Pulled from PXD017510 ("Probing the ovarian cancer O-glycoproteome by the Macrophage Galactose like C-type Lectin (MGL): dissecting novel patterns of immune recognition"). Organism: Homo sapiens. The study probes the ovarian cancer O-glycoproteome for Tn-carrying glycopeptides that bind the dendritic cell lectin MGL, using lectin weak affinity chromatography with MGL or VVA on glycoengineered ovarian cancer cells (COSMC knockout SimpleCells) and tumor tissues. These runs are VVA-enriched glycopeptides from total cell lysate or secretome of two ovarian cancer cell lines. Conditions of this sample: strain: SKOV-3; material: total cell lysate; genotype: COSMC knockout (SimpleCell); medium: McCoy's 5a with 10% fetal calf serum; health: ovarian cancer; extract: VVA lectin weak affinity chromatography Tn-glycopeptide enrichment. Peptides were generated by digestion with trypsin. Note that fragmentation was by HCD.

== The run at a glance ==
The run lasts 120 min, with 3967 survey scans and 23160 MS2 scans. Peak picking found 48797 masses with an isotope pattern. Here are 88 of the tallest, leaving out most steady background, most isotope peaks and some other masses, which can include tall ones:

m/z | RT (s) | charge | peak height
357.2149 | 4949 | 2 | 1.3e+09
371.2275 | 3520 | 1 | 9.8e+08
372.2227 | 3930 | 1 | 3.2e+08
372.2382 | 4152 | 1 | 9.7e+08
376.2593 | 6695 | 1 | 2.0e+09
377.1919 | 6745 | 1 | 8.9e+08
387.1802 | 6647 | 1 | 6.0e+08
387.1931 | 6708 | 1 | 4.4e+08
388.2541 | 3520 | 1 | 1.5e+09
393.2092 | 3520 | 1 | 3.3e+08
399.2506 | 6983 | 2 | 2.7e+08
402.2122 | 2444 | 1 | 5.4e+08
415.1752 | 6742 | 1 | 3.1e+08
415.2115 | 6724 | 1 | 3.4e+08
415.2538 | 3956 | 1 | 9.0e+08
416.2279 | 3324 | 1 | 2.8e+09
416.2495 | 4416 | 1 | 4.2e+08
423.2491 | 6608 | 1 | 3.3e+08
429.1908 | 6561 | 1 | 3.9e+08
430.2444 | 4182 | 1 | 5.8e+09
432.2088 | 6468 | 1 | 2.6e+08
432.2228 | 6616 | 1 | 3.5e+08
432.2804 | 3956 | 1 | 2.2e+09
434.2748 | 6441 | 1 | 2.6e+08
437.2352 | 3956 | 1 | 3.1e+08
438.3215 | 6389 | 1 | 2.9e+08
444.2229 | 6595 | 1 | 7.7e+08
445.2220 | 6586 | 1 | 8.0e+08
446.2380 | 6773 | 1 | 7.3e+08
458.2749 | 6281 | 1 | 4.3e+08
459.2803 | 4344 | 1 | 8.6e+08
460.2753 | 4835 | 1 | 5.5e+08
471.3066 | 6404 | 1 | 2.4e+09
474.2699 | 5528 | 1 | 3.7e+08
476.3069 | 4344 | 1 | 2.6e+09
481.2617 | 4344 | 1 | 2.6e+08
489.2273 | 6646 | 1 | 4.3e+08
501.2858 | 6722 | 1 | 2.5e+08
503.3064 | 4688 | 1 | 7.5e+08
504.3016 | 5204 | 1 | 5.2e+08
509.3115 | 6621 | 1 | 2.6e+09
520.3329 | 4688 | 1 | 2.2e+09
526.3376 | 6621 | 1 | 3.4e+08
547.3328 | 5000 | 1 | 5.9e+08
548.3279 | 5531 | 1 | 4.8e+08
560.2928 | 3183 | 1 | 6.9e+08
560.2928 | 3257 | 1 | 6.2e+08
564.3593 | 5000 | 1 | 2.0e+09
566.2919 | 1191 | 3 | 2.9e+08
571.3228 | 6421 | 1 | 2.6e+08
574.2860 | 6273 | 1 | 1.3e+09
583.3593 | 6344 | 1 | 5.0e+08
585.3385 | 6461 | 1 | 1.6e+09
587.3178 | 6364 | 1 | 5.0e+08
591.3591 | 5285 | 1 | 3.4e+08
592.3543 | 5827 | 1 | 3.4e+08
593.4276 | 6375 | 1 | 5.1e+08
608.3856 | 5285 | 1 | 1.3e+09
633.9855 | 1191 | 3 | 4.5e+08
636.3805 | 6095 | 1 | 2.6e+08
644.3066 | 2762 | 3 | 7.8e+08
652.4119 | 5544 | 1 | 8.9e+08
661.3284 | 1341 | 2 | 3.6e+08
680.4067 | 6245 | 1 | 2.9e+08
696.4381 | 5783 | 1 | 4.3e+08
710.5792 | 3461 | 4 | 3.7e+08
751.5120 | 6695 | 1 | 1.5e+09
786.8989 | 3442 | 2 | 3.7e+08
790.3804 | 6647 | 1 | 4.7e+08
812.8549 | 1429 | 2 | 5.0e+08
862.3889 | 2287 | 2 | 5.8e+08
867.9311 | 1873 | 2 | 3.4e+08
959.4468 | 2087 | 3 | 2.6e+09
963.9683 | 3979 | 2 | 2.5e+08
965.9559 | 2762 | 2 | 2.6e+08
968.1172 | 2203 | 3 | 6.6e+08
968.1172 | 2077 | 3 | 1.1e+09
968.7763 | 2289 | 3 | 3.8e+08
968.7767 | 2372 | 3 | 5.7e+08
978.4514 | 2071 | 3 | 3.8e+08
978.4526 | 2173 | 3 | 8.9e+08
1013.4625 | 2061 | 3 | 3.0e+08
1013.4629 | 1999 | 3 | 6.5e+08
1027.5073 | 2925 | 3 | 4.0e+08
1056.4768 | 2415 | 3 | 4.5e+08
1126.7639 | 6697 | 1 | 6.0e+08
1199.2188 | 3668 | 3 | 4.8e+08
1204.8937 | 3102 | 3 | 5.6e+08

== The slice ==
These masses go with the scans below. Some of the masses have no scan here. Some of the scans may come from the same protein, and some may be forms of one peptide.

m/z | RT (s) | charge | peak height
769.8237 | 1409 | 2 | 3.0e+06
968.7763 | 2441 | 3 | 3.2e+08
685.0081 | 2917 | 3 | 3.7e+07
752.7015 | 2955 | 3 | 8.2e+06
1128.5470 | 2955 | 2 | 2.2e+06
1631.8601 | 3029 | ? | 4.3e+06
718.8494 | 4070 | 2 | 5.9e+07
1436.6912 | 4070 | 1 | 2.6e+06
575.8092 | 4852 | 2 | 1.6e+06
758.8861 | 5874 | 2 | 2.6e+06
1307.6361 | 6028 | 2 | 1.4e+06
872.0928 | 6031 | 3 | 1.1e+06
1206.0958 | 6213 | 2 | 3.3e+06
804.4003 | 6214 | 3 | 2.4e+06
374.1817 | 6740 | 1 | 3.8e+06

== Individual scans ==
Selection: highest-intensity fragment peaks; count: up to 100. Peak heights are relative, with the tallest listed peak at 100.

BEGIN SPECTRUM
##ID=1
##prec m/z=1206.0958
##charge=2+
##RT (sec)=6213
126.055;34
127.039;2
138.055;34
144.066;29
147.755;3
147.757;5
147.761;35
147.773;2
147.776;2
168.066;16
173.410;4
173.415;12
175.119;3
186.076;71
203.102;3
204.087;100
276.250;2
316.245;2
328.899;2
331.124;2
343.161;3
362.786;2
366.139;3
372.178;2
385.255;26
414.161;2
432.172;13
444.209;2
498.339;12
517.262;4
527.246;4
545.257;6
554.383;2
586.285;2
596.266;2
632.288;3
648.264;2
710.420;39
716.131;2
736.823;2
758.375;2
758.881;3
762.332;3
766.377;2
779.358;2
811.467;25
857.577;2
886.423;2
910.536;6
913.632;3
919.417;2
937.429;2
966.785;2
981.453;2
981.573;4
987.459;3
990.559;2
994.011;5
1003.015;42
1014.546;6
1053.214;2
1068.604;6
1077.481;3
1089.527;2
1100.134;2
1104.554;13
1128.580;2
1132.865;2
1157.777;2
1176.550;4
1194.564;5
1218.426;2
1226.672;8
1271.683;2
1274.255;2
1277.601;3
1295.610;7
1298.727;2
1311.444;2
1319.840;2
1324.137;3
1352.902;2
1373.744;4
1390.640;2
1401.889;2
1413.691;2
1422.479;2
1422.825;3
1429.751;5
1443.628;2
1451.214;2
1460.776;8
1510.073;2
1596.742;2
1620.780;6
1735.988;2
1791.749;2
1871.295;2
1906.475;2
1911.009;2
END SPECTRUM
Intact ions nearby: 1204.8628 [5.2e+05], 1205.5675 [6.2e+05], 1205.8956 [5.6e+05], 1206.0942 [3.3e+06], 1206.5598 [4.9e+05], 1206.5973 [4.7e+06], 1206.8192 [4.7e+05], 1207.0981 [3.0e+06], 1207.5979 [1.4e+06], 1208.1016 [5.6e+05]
Peptide matches:
1. TTNDISFGT[HexNAc]S[HexNAc]AVTPDIPLR	weak, 55%
2. TTNDIS[HexNAc]FGT[HexNAc]SAVTPDIPLR	very weak, 25%
3. TTNDIS[HexNAc]FGTS[HexNAc]AVTPDIPLR	very weak, 5%
Too few site-determining ions to place the modification firmly.
Protein: Volume-regulated anion channel subunit LRRC8D (LRRC8D, Q7L1W4)
Peak annotations, taking the likeliest candidate: 175.12 is y1, 203.10 is b2, 331.12 is internal TND, 343.16 is internal NDI, 385.26 is y3, 414.16 is b4-H2O, 432.17 is b4, 444.21 is internal TNDI, 498.34 is y4, 517.26 is a5, 527.25 is b5-H2O, 545.26 is b5, 632.29 is b6, 710.42 is y6, 762.33 is b7-NH3, 779.36 is b7, 811.47 is y7, 910.54 is y8, 981.57 is y9, 1271.68 is y10

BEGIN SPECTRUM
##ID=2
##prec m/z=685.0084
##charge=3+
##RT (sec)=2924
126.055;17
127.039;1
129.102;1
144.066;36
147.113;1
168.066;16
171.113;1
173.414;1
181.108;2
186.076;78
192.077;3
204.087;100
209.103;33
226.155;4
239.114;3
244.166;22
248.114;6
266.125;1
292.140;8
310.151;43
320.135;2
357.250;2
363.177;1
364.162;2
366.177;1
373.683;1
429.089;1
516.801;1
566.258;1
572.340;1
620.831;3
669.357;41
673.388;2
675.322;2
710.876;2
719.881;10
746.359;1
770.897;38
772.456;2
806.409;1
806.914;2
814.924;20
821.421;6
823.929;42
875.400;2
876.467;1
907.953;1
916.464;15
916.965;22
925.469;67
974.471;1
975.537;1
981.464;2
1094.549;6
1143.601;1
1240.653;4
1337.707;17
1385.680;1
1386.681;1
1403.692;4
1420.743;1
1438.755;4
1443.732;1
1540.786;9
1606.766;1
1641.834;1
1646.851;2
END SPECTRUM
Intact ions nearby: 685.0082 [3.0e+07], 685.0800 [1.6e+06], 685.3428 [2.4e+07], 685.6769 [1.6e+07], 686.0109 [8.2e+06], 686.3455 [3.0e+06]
Peptide matches: no peptide assigned

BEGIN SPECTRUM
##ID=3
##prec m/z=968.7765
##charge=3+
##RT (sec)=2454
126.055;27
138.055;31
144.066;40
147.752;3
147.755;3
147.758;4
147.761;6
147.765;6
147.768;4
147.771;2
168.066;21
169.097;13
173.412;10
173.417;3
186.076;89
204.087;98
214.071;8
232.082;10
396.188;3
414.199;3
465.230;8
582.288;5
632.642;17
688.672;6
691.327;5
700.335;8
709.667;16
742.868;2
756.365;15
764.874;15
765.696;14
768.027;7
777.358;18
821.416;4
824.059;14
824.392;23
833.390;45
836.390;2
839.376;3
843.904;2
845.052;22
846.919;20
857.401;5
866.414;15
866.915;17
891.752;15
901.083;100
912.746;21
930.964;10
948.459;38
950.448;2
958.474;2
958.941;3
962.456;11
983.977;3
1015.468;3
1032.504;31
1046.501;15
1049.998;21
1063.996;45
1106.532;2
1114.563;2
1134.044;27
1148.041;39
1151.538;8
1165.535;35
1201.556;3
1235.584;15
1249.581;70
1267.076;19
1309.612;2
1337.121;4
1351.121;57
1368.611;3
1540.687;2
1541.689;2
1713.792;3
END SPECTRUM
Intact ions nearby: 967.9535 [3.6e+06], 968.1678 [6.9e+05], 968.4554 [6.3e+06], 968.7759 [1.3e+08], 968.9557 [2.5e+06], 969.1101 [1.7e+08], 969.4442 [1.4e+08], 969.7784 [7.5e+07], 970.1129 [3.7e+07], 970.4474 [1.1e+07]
Peptide matches:
1. TNELPSDSSSSSDLIN[Deamidated]TSIASSTM[Oxidation]DVTK	very weak, 30%
2. TN[Deamidated]ELPSDSSSSSDLINTSIASSTM[Oxidation]DVTK	very weak, 30%
Protein: Mucin-16 (MUC16, Q8WXI7), if the peptide is right
Peak annotations, taking the likeliest candidate: 742.87 is y14 2+

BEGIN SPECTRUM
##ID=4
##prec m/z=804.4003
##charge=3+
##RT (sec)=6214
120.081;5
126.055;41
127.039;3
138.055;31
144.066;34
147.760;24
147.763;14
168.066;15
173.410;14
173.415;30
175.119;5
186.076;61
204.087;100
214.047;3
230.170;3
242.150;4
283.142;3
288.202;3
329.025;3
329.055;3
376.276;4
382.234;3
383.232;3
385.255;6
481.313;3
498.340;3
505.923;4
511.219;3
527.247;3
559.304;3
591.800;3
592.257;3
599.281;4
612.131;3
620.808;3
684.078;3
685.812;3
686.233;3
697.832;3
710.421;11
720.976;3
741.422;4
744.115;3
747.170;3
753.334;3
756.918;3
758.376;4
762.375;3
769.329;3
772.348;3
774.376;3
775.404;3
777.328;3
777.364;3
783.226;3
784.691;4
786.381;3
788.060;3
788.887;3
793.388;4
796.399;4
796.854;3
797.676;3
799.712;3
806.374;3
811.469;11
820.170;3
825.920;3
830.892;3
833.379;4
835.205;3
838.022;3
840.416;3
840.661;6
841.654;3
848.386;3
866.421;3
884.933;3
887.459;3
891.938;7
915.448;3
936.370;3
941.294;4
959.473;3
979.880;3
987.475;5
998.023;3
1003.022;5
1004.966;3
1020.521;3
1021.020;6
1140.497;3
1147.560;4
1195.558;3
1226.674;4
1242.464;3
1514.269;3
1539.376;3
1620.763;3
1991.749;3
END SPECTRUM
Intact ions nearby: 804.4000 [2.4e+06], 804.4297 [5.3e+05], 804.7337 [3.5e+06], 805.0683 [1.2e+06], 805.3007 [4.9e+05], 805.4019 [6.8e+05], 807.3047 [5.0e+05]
Peptide matches: unknown

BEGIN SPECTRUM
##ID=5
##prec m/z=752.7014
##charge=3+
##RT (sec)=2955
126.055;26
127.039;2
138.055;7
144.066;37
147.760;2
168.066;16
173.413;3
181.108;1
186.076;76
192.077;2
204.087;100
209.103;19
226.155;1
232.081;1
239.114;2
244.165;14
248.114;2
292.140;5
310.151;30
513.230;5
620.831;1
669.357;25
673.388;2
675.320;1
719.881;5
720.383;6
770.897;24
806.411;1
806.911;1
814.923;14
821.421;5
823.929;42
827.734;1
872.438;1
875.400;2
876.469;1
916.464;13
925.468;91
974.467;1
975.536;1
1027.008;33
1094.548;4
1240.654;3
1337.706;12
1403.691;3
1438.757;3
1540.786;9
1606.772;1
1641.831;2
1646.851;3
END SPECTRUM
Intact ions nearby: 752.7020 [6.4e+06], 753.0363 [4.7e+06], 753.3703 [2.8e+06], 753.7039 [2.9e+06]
Peptide matches:
1. AHTPPGNAEVTTNIPK + O-linked sugar of composition HexNAc3 (+609.238 Da) (site open)	strong, 90%
Protein: Volume-regulated anion channel subunit LRRC8D (LRRC8D, Q7L1W4)
Peak annotations: 138.06 is HexNAc fragment, 144.07 is HexNAc fragment, 168.07 is HexNAc-2H2O, 181.11 is a2, 186.08 is HexNAc-H2O, 204.09 is HexNAc, 209.10 is b2, 226.16 is y2-H2O, 239.11 is internal HT, 244.17 is y2, 292.14 is b3-H2O, 310.15 is b3, 620.83 is y12 2+, 669.36 is y13 2+, 673.39 is y6, 675.32 is b7, 719.88 is y14 2+, 720.38 is y14 2+ 13C, 823.93 is Y0 2+, 875.40 is b9, 925.47 is Y1 2+, 974.47 is b10, 1240.65 is y12, 1337.71 is y13, 1403.69 is b14, 1438.76 is y14, 1646.85 is Y0

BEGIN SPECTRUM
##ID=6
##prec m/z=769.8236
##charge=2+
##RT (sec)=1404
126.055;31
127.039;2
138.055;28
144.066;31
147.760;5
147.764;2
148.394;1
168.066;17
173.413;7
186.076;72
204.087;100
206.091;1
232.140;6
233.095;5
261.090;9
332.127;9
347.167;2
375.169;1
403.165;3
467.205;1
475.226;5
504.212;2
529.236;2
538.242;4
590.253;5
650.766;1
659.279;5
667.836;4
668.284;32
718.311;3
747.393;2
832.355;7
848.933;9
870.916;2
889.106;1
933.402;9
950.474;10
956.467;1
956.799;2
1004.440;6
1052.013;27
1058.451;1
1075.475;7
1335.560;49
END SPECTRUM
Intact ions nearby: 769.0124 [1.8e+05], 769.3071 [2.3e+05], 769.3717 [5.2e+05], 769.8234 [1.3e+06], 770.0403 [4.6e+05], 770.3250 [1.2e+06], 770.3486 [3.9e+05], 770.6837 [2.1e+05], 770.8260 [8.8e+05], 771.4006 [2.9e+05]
Peptide matches:
1. MEAAT[Glycan:O-HexNAc1]NQDQDGR	strong, 90%
Protein: Volume-regulated anion channel subunit LRRC8D (LRRC8D, Q7L1W4)
Peak annotations: 138.06 is HexNAc fragment, 144.07 is HexNAc fragment, 168.07 is HexNAc-2H2O, 186.08 is HexNAc-H2O, 204.09 is HexNAc, 232.14 is y2, 233.10 is a2, 261.09 is b2, 332.13 is b3, 347.17 is y3, 375.17 is a4, 403.17 is b4, 467.21 is y8 2+, 475.23 is y4, 504.21 is b5, 529.24 is y10-H2O 2+, 538.24 is y10 2+, 590.25 is y5, 668.28 is Y0 2+, 718.31 is y6, 832.36 is y7, 933.40 is y8, 1004.44 is y9, 1058.45 is y10-NH3, 1075.48 is y10, 1335.56 is Y0

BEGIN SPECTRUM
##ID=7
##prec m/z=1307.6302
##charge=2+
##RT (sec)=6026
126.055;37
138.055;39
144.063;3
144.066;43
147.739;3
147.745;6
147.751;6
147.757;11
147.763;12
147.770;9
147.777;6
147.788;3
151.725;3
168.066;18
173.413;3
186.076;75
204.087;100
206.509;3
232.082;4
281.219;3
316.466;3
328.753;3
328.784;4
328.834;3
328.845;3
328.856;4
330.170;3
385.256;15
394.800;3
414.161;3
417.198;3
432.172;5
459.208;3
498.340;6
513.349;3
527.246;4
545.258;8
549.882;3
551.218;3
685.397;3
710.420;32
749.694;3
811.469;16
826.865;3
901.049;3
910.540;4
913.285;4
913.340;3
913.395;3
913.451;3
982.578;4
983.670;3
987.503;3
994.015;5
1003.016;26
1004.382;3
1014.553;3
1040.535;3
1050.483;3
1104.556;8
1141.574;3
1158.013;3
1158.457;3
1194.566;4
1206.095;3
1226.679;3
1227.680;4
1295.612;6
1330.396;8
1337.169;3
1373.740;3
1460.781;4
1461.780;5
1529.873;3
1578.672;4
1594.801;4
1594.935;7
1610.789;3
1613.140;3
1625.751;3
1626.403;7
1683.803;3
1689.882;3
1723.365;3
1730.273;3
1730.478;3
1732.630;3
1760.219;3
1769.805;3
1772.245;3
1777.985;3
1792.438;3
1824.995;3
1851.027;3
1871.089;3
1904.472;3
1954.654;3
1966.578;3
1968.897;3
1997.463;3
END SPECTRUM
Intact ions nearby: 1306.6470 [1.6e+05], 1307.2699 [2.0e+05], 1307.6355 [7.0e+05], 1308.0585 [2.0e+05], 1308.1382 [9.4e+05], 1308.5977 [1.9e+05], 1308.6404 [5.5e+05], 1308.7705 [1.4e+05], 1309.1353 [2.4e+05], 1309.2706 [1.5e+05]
Peptide matches:
1. TTNDISFGTSAVTPDIPLR, carrying O-linked sugar of composition HexNAc3 (+609.238 Da) at an undetermined site	strong, 90%
Protein: Volume-regulated anion channel subunit LRRC8D (LRRC8D, Q7L1W4)
Peak annotations: 138.06 is HexNAc fragment, 144.07 is HexNAc fragment, 168.07 is HexNAc-2H2O, 186.08 is HexNAc-H2O, 204.09 is HexNAc, 385.26 is y3, 414.16 is b4-H2O, 432.17 is b4, 498.34 is y4, 527.25 is b5-H2O, 545.26 is b5, 710.42 is y6, 811.47 is y7, 910.54 is y8, 1003.02 is Y0 2+, 1104.56 is Y1 2+, 1194.57 is b12, 1226.68 is y12, 1227.68 is y12 13C, 1295.61 is b13, 1373.74 is y13, 1460.78 is y14, 1461.78 is y14 13C

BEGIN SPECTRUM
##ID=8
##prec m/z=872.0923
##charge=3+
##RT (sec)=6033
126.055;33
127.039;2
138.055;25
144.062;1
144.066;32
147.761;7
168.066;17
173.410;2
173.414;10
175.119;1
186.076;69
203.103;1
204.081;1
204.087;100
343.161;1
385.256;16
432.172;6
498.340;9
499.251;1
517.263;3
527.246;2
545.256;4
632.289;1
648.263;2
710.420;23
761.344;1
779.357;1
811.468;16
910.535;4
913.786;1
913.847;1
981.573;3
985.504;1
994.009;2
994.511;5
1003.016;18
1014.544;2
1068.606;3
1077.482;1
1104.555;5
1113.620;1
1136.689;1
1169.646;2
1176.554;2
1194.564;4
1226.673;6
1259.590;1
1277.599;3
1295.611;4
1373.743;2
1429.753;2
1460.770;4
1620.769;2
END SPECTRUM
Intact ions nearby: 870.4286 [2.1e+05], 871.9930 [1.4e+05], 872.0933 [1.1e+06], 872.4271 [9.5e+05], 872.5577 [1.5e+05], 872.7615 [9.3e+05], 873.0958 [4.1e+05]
Peptide matches:
1. TTNDISFGTSAVTPDIPLR with O-linked sugar of composition HexNAc3 (+609.238 Da); the site is not settled	strong, 90%
Protein: Volume-regulated anion channel subunit LRRC8D (LRRC8D, Q7L1W4)
Peak annotations: 138.06 is HexNAc fragment, 144.07 is HexNAc fragment, 168.07 is HexNAc-2H2O, 175.12 is y1, 186.08 is HexNAc-H2O, 203.10 is b2, 204.09 is HexNAc, 343.16 is internal NDI, 385.26 is y3, 432.17 is b4, 498.34 is y4, 517.26 is a5, 527.25 is b5-H2O, 545.26 is b5, 632.29 is b6, 710.42 is y6, 761.34 is b7-H2O, 779.36 is b7, 811.47 is y7, 910.54 is y8, 981.57 is y9, 1003.02 is Y0 2+, 1068.61 is y10, 1077.48 is b11-H2O, 1104.56 is Y1 2+, 1169.65 is y11, 1176.55 is b12-H2O, 1194.56 is b12, 1226.67 is y12, 1277.60 is b13-H2O, 1295.61 is b13, 1373.74 is y13, 1460.77 is y14, 1620.77 is b16

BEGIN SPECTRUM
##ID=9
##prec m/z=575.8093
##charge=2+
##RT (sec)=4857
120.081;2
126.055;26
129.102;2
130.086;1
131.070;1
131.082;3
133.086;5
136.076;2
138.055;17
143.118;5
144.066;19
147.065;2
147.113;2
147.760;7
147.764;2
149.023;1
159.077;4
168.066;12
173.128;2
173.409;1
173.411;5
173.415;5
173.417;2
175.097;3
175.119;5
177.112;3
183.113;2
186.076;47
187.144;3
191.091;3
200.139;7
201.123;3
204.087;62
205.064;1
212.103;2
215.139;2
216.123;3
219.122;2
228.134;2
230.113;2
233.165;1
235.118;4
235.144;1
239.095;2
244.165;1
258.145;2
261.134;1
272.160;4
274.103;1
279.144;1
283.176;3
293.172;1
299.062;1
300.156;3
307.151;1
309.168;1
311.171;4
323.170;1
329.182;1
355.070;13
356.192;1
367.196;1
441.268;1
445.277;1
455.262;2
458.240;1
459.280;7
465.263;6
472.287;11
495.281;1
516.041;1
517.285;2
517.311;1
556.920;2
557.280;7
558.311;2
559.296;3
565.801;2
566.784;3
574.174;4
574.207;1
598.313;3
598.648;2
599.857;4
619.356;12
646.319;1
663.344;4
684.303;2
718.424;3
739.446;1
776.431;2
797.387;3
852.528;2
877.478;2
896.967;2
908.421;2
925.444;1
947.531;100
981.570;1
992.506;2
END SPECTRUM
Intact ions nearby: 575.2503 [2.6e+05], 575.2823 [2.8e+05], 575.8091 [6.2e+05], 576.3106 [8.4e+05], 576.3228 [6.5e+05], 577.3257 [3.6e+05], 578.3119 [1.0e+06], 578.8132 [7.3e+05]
Peptide matches:
1. GATVFPSLR plus O-linked sugar of composition HexNAc1 (+203.079 Da), site not determined	strong, 90%
Protein: Mucin-5AC (MUC5AC, P98088)
Peak annotations: 120.08 is immonium F, 138.06 is HexNAc fragment, 144.07 is HexNAc fragment, 168.07 is HexNAc-2H2O, 173.13 is internal TV-CO, 175.12 is y1, 183.11 is internal TV-H2O, 186.08 is HexNAc-H2O, 201.12 is internal TV, 204.09 is HexNAc, 212.10 is b3-H2O, 228.13 is y4-NH3 2+, 230.11 is b3, 272.16 is internal ATV, 311.17 is b4-H2O, 329.18 is b4, 455.26 is y4-NH3, 458.24 is b5-H2O, 472.29 is y4, 619.36 is y5, 718.42 is y6, 947.53 is Y0

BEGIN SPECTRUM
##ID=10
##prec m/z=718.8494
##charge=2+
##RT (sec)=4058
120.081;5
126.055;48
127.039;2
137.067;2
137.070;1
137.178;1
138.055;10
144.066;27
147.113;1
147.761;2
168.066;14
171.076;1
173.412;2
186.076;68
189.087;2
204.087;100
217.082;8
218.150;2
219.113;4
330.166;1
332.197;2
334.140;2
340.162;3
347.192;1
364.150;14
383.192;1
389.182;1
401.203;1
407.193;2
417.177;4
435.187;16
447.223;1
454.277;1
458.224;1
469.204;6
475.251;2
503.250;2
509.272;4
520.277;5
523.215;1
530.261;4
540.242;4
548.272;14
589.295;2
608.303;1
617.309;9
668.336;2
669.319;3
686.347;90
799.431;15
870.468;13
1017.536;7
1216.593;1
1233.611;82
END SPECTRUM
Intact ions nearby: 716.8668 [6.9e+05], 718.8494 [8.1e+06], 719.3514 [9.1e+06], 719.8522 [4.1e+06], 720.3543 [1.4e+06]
Peptide matches:
1. T[Glycan:O-HexNAc1]DFALPNQEAK	strong, 90%
Protein: Volume-regulated anion channel subunit LRRC8D (LRRC8D, Q7L1W4)
Peak annotations: 120.08 is immonium F, 138.06 is HexNAc fragment, 144.07 is HexNAc fragment, 147.11 is y1, 168.07 is HexNAc-2H2O, 186.08 is HexNAc-H2O, 189.09 is a2, 204.09 is HexNAc, 217.08 is b2, 218.15 is y2, 219.11 is internal FA, 330.17 is y3-NH3, 332.20 is internal FAL, 334.14 is internal DFA, 340.16 is internal PNQ, 347.19 is y3, 364.15 is b3, 407.19 is a4, 417.18 is b4-H2O, 435.19 is b4, 447.22 is internal DFAL, 458.22 is y4-NH3, 469.20 is internal PNQE, 475.25 is y4, 509.27 is y9 2+, 520.28 is a5, 530.26 is b5-H2O, 540.24 is internal PNQEA, 548.27 is b5, 589.30 is y5, 617.31 is Y0 2+, 668.34 is y6-H2O, 669.32 is y6-NH3, 686.35 is y6, 799.43 is y7, 870.47 is y8, 1017.54 is y9, 1233.61 is Y0

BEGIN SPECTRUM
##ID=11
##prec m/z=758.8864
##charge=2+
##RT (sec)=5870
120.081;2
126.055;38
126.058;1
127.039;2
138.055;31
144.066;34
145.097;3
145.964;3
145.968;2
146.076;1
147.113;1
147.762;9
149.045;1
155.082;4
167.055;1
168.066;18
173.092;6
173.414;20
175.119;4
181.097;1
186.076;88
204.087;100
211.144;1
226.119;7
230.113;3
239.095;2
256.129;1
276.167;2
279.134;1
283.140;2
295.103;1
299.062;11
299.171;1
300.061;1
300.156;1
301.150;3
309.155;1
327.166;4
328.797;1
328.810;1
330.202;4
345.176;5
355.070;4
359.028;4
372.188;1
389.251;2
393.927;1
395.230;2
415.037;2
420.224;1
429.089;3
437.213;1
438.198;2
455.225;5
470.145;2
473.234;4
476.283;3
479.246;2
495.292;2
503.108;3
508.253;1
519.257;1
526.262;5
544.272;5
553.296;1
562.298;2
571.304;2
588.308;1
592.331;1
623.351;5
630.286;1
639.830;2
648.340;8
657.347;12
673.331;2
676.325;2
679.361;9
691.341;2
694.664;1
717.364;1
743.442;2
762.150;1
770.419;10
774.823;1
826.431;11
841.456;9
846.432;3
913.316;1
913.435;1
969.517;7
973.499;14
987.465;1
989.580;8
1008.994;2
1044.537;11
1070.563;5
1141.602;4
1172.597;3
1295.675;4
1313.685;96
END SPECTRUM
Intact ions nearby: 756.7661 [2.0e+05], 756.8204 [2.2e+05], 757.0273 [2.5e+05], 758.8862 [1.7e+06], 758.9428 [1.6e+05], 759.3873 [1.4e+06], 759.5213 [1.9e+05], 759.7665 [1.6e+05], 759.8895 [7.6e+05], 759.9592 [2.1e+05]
Peptide matches:
1. ATATQAFFSITR with O-linked sugar of composition HexNAc1 (+203.079 Da); the site is not settled	strong, 90%
Protein: Ectonucleoside triphosphate diphosphohydrolase 6 (ENTPD6, O75354)
Peak annotations: 120.08 is immonium F, 138.06 is HexNAc fragment, 144.07 is HexNAc fragment, 145.10 is a2, 155.08 is b2-H2O, 168.07 is HexNAc-2H2O, 173.09 is b2, 175.12 is y1, 186.08 is HexNAc-H2O, 204.09 is HexNAc, 226.12 is b3-H2O, 230.11 is internal TQ, 276.17 is y2, 283.14 is internal ATQ-H2O, 301.15 is internal ATQ, 327.17 is b4-H2O, 345.18 is b4, 372.19 is internal ATQA, 389.25 is y3, 455.23 is b5-H2O, 473.23 is b5, 476.28 is y4, 526.26 is b6-H2O, 544.27 is b6, 562.30 is y10-H2O 2+, 571.30 is y10 2+, 623.35 is y5, 657.35 is Y0 2+, 673.33 is b7-H2O, 691.34 is b7, 770.42 is y6, 841.46 is y7, 969.52 is y8, 1070.56 is y9, 1141.60 is y10, 1313.69 is Y0

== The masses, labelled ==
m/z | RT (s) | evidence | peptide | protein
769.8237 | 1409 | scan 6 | MEAAT[Glycan:O-HexNAc1]NQDQDGR | LRRC8D
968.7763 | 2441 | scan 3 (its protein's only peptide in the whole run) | TNELPSDSSSSSDLIN[Deamidated]TSIASSTM[Oxidation]DVTK (only a guess) | MUC16, if the peptide is right (rests on one peptide)
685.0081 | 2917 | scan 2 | no label | -
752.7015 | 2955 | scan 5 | AHTPPGNAEVTTNIPK and O-linked sugar of composition HexNAc3 (+609.238 Da), position not fixed by the fragments | LRRC8D
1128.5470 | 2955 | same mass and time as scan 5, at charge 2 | AHTPPGNAEVTTNIPK, carrying O-linked sugar of composition HexNAc3 (+609.238 Da) at an undetermined site | LRRC8D
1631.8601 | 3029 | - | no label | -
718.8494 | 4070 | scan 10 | T[Glycan:O-HexNAc1]DFALPNQEAK | LRRC8D
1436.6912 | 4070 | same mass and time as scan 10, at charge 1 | T[Glycan:O-HexNAc1]DFALPNQEAK | LRRC8D
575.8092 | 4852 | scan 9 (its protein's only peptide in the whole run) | GATVFPSLR, carrying O-linked sugar of composition HexNAc1 (+203.079 Da) at an undetermined site | MUC5AC (rests on one peptide)
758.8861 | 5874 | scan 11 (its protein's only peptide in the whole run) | ATATQAFFSITR + O-linked sugar of composition HexNAc1 (+203.079 Da) (site open) | ENTPD6 (rests on one peptide)
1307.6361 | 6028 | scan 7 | TTNDISFGTSAVTPDIPLR with O-linked sugar of composition HexNAc3 (+609.238 Da) (unlocalised) | LRRC8D
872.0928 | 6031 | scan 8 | TTNDISFGTSAVTPDIPLR with O-linked sugar of composition HexNAc3 (+609.238 Da) (unlocalised) | LRRC8D
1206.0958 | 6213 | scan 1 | TTNDISFGT[HexNAc]S[HexNAc]AVTPDIPLR (site uncertain) | LRRC8D
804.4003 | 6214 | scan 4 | no label | -
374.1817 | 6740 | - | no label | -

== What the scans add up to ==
- Scans 1, 5, 6, 7, 8 and 10: 4 peptides of Volume-regulated anion channel subunit LRRC8D (LRRC8D, Q7L1W4). These scans cover residues 66-112 and 118-128 of its 858 residues.